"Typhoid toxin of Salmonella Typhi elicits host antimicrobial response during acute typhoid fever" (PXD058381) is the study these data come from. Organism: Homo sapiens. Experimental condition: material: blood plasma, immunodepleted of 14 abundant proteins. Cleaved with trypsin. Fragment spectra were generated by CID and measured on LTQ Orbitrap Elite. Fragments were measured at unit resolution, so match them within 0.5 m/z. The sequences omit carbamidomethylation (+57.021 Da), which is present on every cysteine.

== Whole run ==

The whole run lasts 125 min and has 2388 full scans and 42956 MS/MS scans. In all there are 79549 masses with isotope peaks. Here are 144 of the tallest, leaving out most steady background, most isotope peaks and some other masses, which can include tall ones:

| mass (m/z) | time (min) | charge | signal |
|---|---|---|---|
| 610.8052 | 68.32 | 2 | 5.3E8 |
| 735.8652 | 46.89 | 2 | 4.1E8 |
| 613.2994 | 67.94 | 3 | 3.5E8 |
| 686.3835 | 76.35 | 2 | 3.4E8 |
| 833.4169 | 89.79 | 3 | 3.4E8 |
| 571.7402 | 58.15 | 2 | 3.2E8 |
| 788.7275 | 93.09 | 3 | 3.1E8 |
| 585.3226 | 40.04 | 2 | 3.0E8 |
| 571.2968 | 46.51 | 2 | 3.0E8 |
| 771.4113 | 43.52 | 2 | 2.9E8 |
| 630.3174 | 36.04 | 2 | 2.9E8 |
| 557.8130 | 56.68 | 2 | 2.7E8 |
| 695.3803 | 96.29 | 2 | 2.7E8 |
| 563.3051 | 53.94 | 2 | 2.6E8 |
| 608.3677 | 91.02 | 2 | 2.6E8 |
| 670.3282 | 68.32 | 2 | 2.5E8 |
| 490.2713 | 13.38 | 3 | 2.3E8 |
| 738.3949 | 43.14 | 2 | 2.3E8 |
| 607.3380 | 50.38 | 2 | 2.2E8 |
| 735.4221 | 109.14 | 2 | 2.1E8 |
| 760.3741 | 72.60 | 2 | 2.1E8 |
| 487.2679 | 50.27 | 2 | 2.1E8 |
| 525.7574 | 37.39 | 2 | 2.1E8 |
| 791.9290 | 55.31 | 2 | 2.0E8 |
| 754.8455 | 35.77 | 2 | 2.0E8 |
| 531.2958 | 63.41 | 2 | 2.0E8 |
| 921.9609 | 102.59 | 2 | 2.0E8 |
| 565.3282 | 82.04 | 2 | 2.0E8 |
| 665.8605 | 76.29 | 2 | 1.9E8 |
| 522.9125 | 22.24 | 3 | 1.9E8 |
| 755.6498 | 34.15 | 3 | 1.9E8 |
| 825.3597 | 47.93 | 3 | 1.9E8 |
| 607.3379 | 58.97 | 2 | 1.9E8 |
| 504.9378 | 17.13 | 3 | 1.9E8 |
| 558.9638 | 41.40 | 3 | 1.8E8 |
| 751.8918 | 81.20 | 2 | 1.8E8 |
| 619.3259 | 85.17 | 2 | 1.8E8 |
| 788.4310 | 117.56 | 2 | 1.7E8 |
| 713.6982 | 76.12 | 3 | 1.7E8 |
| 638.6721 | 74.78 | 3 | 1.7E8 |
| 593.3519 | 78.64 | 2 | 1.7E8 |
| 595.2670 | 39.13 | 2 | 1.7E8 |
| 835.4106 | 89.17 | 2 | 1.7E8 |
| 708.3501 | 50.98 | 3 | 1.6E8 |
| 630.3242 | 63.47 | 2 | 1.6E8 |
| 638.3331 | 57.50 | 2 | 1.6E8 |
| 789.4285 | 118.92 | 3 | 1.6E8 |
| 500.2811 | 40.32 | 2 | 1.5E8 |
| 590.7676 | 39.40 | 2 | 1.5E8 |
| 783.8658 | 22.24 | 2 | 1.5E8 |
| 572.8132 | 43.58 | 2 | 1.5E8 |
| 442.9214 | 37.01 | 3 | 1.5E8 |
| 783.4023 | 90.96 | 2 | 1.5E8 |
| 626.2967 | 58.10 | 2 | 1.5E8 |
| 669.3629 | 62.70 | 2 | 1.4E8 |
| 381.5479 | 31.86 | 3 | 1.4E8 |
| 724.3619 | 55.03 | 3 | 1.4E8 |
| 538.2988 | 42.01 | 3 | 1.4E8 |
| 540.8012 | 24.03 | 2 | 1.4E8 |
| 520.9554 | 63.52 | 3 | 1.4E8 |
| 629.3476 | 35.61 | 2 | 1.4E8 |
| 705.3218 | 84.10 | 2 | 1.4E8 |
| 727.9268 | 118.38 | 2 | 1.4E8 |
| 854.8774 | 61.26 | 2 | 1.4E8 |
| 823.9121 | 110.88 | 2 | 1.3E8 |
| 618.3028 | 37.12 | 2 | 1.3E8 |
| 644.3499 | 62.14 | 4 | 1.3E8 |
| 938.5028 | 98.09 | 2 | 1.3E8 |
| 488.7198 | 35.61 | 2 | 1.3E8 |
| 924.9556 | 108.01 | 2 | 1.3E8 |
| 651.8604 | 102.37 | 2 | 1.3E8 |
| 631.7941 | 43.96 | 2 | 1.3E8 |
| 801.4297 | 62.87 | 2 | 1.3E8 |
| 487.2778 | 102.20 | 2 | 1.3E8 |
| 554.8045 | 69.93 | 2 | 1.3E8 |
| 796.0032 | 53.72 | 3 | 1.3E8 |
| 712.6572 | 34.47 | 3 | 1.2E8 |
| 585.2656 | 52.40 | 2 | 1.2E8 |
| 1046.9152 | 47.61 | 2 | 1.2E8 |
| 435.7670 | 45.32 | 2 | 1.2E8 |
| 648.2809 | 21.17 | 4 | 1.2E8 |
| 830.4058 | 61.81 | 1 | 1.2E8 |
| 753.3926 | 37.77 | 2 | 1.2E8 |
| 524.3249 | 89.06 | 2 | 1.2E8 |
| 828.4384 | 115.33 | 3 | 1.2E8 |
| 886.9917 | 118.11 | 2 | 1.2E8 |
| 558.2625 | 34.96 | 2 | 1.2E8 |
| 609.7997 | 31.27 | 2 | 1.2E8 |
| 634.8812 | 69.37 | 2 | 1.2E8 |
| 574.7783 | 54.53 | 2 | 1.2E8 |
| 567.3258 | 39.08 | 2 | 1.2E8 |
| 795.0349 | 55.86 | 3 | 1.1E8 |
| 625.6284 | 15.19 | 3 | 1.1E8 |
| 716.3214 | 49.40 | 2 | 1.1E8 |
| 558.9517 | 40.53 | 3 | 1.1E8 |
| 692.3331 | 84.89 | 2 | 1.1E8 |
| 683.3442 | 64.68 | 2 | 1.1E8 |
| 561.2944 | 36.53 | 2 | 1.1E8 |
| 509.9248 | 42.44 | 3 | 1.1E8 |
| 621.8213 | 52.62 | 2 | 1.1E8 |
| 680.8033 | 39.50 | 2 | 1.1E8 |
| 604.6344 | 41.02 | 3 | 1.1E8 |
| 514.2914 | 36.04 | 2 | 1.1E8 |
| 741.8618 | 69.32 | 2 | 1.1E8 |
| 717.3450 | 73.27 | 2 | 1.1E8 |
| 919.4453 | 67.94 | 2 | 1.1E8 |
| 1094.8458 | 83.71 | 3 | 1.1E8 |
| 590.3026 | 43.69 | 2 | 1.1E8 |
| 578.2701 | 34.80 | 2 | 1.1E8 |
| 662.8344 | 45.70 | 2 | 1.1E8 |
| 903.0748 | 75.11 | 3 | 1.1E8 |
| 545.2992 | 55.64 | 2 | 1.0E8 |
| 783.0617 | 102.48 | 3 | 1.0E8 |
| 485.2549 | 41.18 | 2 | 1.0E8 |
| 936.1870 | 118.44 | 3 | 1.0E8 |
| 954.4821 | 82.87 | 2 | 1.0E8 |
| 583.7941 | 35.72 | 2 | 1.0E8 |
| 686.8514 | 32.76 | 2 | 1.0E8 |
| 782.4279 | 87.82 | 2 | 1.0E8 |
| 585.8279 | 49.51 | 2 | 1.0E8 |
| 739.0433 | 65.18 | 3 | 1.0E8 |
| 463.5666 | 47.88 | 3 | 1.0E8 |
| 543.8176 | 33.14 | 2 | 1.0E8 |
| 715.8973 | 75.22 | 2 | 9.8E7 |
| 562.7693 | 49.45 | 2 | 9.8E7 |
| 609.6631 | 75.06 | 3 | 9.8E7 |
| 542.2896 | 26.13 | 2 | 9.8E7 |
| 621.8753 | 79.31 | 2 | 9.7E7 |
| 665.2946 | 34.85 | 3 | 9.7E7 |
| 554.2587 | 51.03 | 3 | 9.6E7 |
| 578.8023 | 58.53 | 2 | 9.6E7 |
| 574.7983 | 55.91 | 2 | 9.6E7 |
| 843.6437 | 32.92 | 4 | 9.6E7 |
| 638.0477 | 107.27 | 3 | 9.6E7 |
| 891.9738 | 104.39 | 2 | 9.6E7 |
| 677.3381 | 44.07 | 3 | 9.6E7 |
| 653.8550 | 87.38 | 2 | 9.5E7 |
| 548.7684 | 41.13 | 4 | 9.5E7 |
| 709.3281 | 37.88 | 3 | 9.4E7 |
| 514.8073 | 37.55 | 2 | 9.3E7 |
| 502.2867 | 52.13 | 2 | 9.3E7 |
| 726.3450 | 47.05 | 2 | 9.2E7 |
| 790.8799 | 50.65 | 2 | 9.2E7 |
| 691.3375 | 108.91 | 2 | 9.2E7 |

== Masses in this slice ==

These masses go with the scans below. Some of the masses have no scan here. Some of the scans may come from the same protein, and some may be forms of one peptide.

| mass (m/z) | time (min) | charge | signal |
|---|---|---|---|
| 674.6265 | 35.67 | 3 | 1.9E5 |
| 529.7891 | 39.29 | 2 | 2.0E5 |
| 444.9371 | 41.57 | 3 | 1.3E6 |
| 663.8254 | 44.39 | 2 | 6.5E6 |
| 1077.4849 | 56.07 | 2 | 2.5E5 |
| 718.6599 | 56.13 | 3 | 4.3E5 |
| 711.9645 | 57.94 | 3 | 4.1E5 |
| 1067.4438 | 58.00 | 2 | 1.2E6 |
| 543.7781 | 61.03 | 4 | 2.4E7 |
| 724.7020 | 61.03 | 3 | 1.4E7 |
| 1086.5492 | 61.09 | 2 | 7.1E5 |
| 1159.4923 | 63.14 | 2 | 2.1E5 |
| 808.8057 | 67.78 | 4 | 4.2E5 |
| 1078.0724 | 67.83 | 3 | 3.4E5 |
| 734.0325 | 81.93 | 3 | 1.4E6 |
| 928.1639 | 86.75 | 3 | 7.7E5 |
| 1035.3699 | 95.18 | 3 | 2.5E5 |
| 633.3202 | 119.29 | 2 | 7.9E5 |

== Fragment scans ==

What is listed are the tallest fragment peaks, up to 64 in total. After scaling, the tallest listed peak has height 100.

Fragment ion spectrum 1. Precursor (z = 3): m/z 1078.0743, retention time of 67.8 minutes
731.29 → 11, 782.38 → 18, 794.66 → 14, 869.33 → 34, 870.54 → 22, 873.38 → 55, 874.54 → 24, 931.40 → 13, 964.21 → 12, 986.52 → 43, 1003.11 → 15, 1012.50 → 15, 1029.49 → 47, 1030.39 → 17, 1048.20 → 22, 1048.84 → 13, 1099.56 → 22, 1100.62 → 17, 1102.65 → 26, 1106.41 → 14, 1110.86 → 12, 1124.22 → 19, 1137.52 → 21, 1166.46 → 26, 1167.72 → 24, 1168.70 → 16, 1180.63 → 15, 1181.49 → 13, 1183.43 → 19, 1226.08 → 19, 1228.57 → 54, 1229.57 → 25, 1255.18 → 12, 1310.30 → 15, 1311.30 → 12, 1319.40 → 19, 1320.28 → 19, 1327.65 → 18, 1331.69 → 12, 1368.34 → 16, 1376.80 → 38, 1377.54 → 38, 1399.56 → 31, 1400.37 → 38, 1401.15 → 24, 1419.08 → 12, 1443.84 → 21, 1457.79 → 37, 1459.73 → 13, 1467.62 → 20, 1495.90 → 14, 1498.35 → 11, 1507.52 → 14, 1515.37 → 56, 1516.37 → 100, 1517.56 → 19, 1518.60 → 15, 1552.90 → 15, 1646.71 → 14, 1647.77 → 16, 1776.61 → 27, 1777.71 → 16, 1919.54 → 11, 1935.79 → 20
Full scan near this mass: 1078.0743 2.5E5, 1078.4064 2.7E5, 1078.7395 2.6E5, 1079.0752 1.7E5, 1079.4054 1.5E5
Interpreted peaks:
782.38: y7+
869.33: y8+
1029.49: y9+
1166.46: y10+
1003.11: y16++
1124.22: y18++
1180.63: y19++
1399.56: y22++
873.38: b6+
986.52: b7+
1099.56: b8+
1228.57: b9+
1646.71: b12+
1935.79: b14+
1102.65: b16++
1226.08: b18++
1457.79: b22++
1515.37: b23++
874.54: b6+ isotope
1030.39: y9+ isotope
1100.62: b8+ isotope
1229.57: b9+ isotope
1647.77: b12+ isotope
Sequences that fit:
1) RYDYCDILECEEECMHCSGENYDGK | high
From: Plasminogen (PLG, P00747)

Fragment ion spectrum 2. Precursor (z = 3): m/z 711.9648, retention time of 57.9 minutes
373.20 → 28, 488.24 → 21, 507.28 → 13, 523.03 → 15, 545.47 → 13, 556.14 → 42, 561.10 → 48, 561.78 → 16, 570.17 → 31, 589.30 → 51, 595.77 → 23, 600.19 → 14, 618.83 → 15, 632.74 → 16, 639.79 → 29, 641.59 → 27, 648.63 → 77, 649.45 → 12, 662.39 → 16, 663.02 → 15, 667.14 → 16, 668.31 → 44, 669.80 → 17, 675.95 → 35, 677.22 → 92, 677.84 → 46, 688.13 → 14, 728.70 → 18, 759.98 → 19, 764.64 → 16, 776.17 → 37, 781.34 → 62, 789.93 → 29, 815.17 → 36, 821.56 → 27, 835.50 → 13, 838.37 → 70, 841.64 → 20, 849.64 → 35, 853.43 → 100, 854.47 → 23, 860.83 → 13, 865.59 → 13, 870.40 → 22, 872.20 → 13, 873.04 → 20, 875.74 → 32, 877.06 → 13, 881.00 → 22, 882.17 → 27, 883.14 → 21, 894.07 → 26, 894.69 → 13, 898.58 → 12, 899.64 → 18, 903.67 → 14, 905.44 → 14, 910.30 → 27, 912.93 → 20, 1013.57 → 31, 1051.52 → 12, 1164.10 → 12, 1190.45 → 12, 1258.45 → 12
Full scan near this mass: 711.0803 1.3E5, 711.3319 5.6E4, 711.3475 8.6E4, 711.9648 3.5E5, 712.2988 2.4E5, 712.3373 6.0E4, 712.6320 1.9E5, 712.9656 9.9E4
Interpreted peaks:
373.20: y3+
488.24: y4+
589.30: y5+
853.43: y7+
1013.57: y8+
507.28: y8++
600.19: y9++
648.63: y10++
677.22: y11++
789.93: y13++
556.14: b5+
781.34: b7+
838.37: b8+
561.10: b10++
641.59: b11++
854.47: y7+ isotope
Sequences that fit:
1) NPDNDPQGPWCYTTDPEK | high
From: Plasminogen (PLG, P00747)

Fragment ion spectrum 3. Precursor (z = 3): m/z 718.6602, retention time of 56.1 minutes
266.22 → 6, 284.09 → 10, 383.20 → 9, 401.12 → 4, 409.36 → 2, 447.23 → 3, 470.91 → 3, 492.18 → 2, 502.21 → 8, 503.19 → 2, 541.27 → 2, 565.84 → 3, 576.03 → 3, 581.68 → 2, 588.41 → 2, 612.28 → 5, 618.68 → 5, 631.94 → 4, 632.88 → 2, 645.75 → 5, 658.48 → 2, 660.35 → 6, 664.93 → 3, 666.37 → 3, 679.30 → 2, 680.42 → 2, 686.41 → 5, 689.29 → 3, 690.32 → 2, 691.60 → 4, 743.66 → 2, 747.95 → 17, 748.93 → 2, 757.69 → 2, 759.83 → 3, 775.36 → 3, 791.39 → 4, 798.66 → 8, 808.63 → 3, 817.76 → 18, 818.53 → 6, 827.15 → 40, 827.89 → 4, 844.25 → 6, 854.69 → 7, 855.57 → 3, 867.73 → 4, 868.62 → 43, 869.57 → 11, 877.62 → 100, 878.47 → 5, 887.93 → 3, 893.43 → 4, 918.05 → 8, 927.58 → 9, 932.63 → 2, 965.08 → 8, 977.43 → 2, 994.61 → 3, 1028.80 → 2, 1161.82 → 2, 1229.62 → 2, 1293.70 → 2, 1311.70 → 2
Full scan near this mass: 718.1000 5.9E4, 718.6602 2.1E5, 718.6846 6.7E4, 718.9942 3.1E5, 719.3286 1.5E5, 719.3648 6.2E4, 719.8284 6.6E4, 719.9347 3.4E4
Interpreted peaks:
409.36: y3+
666.37: y5+
994.61: y8+
747.95: y12++
827.15: y14++
877.62: y15++
401.12: b4+
502.21: b5+
660.35: b7+
791.39: y7-NH3+
817.76: y14-H2O++
868.62: y15-H2O++
284.09: b3-H2O+
383.20: b4-H2O+
503.19: b5+ isotope
Sequences that fit:
1) (+27.99)-ATTVTGTPCQDWAAQEPHR | fairly high
From: Plasminogen (PLG, P00747)

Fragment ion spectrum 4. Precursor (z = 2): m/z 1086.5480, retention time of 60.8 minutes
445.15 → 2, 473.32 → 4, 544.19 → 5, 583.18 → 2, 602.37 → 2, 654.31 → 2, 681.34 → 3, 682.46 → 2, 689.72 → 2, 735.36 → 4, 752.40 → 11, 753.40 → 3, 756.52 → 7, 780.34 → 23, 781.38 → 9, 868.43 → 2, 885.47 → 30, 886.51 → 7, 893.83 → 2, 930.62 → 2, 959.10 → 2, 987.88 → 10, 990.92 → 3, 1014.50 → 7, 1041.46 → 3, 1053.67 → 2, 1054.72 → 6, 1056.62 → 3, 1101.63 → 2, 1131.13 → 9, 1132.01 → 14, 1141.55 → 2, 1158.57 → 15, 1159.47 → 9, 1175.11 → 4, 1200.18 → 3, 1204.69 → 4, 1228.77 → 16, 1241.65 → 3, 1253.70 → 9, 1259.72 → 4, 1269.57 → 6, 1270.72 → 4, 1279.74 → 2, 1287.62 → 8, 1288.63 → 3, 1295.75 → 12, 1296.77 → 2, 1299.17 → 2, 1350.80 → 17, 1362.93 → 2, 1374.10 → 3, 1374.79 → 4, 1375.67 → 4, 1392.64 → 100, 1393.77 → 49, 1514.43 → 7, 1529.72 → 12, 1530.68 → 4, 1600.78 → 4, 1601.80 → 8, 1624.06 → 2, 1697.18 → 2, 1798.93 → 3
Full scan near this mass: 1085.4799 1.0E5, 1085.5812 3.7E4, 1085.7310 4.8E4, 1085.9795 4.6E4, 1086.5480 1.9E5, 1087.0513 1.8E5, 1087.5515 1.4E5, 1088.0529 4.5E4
Interpreted peaks:
602.37: y5+
885.47: y7+
1158.57: y9+
1295.75: y10+
1392.64: y11+
1529.72: y12+
1600.78: y13+
930.62: y15++
959.10: y16++
987.88: y17++
473.32: b5+
780.34: b8+
1014.50: b10+
1101.63: b11+
1287.62: b12+
868.43: y7-NH3+
1141.55: y9-NH3+
1374.79: y11-H2O+
1269.57: b12-H2O+
445.15: a5+
544.19: a6+
752.40: a8+
781.38: b8+ isotope
886.51: y7+ isotope
1159.47: y9+ isotope
1270.72: b12-H2O+ isotope
1288.63: b12+ isotope
1296.77: y10+ isotope
1393.77: y11+ isotope
1530.68: y12+ isotope
Sequences that fit:
1) VVGGCVAHPHSWPWQVSLR | high
From: Plasminogen (PLG, P00747)

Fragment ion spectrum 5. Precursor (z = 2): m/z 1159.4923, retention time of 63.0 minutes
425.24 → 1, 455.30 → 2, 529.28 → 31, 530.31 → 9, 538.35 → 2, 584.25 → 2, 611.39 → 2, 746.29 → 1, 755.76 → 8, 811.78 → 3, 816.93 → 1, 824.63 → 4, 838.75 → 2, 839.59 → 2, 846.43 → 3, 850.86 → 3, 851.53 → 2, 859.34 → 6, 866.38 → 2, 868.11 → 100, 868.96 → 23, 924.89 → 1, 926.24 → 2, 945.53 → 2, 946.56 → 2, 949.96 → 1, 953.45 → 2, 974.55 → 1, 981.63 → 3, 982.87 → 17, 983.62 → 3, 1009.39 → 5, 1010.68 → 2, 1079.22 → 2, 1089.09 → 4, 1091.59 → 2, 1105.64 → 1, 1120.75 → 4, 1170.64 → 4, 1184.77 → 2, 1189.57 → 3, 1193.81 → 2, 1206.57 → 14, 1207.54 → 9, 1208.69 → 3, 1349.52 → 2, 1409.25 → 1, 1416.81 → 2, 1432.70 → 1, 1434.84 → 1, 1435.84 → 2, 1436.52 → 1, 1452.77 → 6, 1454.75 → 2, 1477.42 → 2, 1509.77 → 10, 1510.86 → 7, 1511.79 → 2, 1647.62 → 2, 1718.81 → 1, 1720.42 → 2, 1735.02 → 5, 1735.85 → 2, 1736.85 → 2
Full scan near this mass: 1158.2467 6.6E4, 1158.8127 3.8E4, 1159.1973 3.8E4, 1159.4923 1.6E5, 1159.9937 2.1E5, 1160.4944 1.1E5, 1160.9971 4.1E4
Interpreted peaks:
529.28: y4+
846.43: y7+
1009.39: y8+
1452.77: y11+
1509.77: y12+
755.76: y12++
1735.02: y14+
868.11: y14++
982.87: y16++
866.38: b8+
1435.84: y11-NH3+
1454.75: b12-H2O+
530.31: y4+ isotope
1510.86: y12+ isotope
1735.85: y14+ isotope
Sequences that fit:
1) (+27.99)-NPDNDPQGPWCYTTDPEKR | low
From: Plasminogen (PLG, P00747), if the peptide is right

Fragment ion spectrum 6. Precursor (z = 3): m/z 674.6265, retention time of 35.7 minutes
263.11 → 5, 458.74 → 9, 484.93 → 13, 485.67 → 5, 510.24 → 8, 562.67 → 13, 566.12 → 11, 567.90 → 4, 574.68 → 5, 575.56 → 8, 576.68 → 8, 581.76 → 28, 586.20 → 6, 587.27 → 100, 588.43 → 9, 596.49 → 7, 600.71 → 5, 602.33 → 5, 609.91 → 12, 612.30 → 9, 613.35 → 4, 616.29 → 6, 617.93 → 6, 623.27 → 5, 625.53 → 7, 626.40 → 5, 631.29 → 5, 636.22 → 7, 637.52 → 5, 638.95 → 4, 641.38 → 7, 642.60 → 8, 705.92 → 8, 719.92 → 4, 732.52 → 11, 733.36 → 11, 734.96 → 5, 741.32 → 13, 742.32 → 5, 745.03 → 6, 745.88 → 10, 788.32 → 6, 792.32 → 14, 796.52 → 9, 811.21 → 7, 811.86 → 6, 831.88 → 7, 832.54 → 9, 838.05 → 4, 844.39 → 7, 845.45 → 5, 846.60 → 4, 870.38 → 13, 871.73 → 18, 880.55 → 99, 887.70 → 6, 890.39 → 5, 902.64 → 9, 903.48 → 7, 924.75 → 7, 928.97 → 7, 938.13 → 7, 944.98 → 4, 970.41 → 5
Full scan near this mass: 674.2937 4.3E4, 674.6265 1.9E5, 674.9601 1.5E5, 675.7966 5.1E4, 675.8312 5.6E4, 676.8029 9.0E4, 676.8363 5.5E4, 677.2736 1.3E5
Interpreted peaks:
612.30: y4+
741.32: y5+
870.38: y6+
745.88: y12++
796.52: y13++
831.88: y14++
880.55: y15++
587.27: y15+++
263.11: b2+
705.92: b13++
844.39: b15++
613.35: y4+ isotope
742.32: y5+ isotope
Sequences that fit:
1) (+27.99)-FSPATHPSEGLEENYCR | low
2) FS(+27.99)PATHPSEGLEENYCR | very low
From: Plasminogen (PLG, P00747)

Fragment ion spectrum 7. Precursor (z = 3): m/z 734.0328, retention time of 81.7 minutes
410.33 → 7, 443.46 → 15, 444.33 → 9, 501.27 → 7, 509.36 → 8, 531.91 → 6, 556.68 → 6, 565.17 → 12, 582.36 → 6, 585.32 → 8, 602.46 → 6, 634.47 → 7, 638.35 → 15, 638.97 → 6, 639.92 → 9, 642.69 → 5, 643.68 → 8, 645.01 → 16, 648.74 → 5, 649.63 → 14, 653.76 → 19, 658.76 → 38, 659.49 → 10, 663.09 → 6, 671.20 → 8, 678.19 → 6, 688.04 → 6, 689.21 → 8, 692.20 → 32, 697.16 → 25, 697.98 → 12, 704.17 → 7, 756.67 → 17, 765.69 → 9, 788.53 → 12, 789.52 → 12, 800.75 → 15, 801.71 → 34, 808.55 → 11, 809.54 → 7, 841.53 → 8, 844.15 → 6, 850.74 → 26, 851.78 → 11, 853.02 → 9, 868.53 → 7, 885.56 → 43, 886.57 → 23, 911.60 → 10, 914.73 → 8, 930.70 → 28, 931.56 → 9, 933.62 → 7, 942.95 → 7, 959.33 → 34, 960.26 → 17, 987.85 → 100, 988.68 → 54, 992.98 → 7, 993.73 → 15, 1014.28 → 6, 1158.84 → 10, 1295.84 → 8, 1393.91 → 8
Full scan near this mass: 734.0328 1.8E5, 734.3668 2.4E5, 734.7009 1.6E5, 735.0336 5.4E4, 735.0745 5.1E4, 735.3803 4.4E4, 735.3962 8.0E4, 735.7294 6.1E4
Against scan 4, the neutral mass is about 28.00 Da heavier. Recurring here: that scan's y5+, y7+, y9+, y10+, y15++, y16++ and y17++. Moved by the same mass: scan 4's b5+ to 501.27, b8+ to 808.55.
Interpreted peaks:
602.46: y5+
788.53: y6+
885.56: y7+
443.46: y7++
1158.84: y9+
1295.84: y10+
697.16: y11++
765.69: y12++
800.75: y13++
850.74: y14++
930.70: y15++
959.33: y16++
987.85: y17++
501.27: b5+
671.20: b7+
808.55: b8+
565.17: b11++
638.35: b17+++
585.32: y5-NH3+
868.53: y7-NH3+
688.04: y11-H2O++
841.53: y14-H2O++
582.36: b6-H2O+
658.76: b12++ or y17+++
809.54: b8+ isotope
886.57: y7+ isotope
Sequences that fit:
1) (+27.99)-VVGGCVAHPHSWPWQVSLR | medium
From: Plasminogen (PLG, P00747), if the peptide is right

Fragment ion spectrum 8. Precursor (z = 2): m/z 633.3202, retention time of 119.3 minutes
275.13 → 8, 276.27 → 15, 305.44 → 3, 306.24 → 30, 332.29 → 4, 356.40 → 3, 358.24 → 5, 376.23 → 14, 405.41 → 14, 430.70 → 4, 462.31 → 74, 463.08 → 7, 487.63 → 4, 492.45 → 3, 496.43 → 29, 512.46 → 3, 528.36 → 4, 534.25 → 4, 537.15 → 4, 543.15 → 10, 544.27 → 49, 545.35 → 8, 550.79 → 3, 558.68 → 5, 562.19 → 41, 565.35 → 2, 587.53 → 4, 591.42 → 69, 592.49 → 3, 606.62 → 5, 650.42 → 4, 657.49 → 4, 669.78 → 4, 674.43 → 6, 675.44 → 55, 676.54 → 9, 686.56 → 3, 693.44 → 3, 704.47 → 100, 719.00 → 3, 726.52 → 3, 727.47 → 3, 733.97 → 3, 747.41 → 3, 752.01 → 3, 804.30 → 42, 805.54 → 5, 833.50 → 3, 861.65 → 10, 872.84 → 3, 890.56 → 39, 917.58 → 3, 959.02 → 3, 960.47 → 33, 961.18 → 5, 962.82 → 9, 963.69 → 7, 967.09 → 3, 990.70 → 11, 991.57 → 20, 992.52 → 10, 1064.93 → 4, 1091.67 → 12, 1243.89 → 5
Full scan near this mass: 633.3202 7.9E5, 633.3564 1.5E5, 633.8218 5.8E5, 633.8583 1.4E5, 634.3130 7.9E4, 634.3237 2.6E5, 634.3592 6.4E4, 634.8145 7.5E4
Interpreted peaks:
306.24: y2+
405.41: y3+
462.31: y4+
591.42: y5+
704.47: y6+
890.56: y7+
991.57: y8+
496.43: y8++
275.13: b2+
376.23: b3+
562.19: b4+
675.44: b5+
804.30: b6+
861.65: b7+
960.47: b8+
1091.67: b9+
686.56: y6-H2O+
358.24: b3-H2O+
544.27: b4-H2O+
657.49: b5-H2O+
534.25: a4+
833.50: a7+
545.35: b4-H2O+ isotope
592.49: y5+ isotope
676.54: b5+ isotope
992.52: y8+ isotope
Sequences that fit:
1) (+27.99)-FVTWIEGVMR | fairly high
From: Plasminogen (PLG, P00747)

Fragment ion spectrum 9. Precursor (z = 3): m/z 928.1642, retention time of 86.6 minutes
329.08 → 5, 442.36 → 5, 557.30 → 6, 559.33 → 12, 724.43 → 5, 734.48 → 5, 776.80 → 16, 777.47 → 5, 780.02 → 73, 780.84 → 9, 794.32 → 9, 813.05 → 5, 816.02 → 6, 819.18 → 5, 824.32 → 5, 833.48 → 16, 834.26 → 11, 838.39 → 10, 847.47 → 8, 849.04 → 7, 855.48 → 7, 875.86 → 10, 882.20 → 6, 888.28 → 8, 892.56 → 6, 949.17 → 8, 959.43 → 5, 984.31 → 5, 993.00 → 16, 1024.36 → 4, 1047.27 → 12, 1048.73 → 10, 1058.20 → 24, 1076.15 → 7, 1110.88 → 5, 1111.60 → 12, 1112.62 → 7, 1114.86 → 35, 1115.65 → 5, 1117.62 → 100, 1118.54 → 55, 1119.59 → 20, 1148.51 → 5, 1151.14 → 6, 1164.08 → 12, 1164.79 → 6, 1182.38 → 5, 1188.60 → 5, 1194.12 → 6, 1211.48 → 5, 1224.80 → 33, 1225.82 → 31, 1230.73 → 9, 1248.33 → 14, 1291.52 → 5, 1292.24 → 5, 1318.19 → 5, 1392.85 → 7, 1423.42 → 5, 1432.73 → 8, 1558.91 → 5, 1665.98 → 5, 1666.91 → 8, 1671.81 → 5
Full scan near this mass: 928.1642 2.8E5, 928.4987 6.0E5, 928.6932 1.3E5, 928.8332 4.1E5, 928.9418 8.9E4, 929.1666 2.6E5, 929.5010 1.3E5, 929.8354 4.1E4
Interpreted peaks:
559.33: y5+
1117.62: y10+
1230.73: y11+
1558.91: y14+
780.02: y14++
1671.81: y15+
1058.20: y19++
1114.86: y20++
1164.08: y21++
1248.33: y23++
1111.60: b11+
1224.80: b12+
1392.85: b14+
1665.98: b16+
833.48: b16++
882.20: b17++
442.36: y4-H2O+
794.32: y22-H2O+++
776.80: y21+++ or b15++
1118.54: y10+ isotope
1225.82: b12+ isotope
Sequences that fit:
1) LSSPAVITDKVIPACLPSPNYVVADR | high
From: Plasminogen (PLG, P00747)

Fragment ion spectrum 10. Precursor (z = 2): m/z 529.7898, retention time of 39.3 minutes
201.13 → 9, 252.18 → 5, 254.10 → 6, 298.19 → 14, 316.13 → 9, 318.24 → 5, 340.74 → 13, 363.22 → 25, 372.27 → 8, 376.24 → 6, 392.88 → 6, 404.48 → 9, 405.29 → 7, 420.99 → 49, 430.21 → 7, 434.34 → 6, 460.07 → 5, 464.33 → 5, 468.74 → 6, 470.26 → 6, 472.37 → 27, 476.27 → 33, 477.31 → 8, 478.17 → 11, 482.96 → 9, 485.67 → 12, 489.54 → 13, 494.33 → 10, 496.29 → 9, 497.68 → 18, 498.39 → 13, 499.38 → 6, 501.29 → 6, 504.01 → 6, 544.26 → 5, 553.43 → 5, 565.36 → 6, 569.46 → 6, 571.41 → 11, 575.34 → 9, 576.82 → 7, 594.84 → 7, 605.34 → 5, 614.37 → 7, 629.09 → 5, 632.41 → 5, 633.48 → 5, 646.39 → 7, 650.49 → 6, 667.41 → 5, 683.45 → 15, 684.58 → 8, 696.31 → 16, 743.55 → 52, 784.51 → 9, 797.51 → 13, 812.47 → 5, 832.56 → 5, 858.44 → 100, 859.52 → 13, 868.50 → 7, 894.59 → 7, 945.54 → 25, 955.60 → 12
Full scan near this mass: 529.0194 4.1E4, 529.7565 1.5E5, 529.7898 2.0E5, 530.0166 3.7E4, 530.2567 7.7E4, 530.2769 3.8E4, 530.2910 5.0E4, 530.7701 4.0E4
Interpreted peaks:
363.22: y3+
476.27: y4+
575.34: y5+
646.39: y6+
743.55: y7+
372.27: y7++
858.44: y8+
945.54: y9+
201.13: b2+
316.13: b3+
696.31: b7+
797.51: b8+
420.99: y8-H2O++
298.19: b3-H2O+
565.36: b6-H2O+
894.59: b9-H2O+
477.31: y4+ isotope
859.52: y8+ isotope
Sequences that fit:
1) LSS(+27.99)PAVITDK | fairly high
From: Plasminogen (PLG, P00747)

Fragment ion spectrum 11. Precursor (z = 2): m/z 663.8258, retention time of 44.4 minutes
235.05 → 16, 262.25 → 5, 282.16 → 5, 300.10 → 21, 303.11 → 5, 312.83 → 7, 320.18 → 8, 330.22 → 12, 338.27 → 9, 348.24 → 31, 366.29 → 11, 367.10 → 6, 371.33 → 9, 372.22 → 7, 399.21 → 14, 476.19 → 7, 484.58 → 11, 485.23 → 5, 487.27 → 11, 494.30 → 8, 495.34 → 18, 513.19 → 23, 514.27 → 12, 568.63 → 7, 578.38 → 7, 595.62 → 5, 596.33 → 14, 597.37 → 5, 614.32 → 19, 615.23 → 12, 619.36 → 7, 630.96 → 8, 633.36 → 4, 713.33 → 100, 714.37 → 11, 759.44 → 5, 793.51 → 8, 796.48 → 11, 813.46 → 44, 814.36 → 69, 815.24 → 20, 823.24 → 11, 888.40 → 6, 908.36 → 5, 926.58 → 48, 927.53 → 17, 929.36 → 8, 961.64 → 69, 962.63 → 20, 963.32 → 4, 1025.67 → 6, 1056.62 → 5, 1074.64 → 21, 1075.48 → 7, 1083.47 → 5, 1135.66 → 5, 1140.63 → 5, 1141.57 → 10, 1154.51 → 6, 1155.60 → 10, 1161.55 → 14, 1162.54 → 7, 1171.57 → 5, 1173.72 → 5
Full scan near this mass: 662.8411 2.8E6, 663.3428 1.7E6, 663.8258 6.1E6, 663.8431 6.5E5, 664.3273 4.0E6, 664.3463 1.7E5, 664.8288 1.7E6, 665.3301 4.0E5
Interpreted peaks:
487.27: y4+
713.33: y6+
814.36: y7+
961.64: y8+
1074.64: y9+
1161.55: y10+
366.29: b3+
513.19: b4+
614.32: b5+
796.48: y7-H2O+
1056.62: y9-H2O+
235.05: b2-H2O+
495.34: b4-H2O+
596.33: b5-H2O+
338.27: a3+
485.23: a4+
348.24: b3-H2O+ or y6-H2O++
597.37: b5-H2O+ isotope
714.37: y6+ isotope
815.24: y7+ isotope
962.63: y8+ isotope
1075.48: y9+ isotope
1162.54: y10+ isotope
Sequences that fit:
1) (+27.99)-HSIFTPETNPR | fairly high
From: Plasminogen (PLG, P00747)

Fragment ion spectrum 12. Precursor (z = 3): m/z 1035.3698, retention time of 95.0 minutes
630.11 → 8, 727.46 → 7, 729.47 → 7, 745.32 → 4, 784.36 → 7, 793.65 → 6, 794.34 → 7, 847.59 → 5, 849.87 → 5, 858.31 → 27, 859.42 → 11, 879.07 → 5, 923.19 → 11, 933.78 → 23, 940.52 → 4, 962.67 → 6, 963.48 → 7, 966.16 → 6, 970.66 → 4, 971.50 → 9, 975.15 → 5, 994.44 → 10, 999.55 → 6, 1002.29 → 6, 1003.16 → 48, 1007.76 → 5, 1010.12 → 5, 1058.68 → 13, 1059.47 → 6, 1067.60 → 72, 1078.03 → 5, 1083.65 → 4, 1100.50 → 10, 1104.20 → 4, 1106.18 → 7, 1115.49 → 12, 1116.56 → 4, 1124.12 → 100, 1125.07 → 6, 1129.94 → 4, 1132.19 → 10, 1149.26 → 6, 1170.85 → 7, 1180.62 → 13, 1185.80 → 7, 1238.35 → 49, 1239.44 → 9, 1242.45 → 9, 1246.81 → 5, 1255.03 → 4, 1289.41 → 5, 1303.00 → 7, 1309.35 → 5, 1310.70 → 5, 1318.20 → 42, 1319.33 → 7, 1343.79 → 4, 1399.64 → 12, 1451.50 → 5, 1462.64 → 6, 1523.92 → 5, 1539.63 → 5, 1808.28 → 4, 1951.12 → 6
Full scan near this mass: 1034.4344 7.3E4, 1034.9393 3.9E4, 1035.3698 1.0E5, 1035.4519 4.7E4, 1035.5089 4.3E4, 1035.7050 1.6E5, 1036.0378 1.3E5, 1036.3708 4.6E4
Interpreted peaks:
729.47: y12++
923.19: y15++
1003.16: y16++
1067.60: y17++
1124.12: y18++
1180.62: y19++
1238.35: y20++
1318.20: y21++
1399.64: y22++
933.78: y22+++
630.11: b4+
745.32: b5+
971.50: b7+
1100.50: b8+
1255.03: b19++
1058.68: y17-H2O++
1242.45: b9-H2O+
1303.00: b20-H2O++
858.31: b6+ or y14++
Sequences that fit:
1) (+27.99)-YDYCDILECEEECMHCSGENYDGK | very low
From: Plasminogen (PLG, P00747), if the peptide is right

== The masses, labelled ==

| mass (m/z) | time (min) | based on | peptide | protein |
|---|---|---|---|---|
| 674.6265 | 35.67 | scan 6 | (+27.99)-FSPATHPSEGLEENYCR (site uncertain) | PLG |
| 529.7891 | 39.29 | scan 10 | LSS(+27.99)PAVITDK | PLG |
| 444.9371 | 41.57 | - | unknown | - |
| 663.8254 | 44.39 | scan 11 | (+27.99)-HSIFTPETNPR | PLG |
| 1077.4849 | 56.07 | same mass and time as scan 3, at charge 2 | (+27.99)-ATTVTGTPCQDWAAQEPHR | PLG |
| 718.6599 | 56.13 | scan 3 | (+27.99)-ATTVTGTPCQDWAAQEPHR | PLG |
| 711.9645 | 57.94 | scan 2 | NPDNDPQGPWCYTTDPEK | PLG |
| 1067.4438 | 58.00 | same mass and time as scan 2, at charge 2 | NPDNDPQGPWCYTTDPEK | PLG |
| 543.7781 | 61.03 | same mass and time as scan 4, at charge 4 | VVGGCVAHPHSWPWQVSLR | PLG |
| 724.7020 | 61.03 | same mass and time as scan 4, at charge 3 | VVGGCVAHPHSWPWQVSLR | PLG |
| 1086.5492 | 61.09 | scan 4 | VVGGCVAHPHSWPWQVSLR | PLG |
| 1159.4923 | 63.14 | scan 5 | (+27.99)-NPDNDPQGPWCYTTDPEKR (only a guess) | PLG, if the peptide is right |
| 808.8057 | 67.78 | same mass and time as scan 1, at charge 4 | RYDYCDILECEEECMHCSGENYDGK | PLG |
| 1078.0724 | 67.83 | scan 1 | RYDYCDILECEEECMHCSGENYDGK | PLG |
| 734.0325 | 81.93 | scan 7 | (+27.99)-VVGGCVAHPHSWPWQVSLR (uncertain) | PLG, if the peptide is right |
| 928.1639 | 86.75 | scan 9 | LSSPAVITDKVIPACLPSPNYVVADR | PLG |
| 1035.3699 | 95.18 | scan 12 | (+27.99)-YDYCDILECEEECMHCSGENYDGK (only a guess) | PLG, if the peptide is right |
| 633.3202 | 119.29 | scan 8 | (+27.99)-FVTWIEGVMR | PLG |

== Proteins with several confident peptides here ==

- Scans 1, 2, 3, 4, 6, 8, 9, 10 and 11: 9 peptides of Plasminogen (PLG, P00747). These scans cover residues 137-196, 494-523, 581-599, 671-696 and 799-808 of its 810 residues. Scans 5, 7 and 12 may belong here too.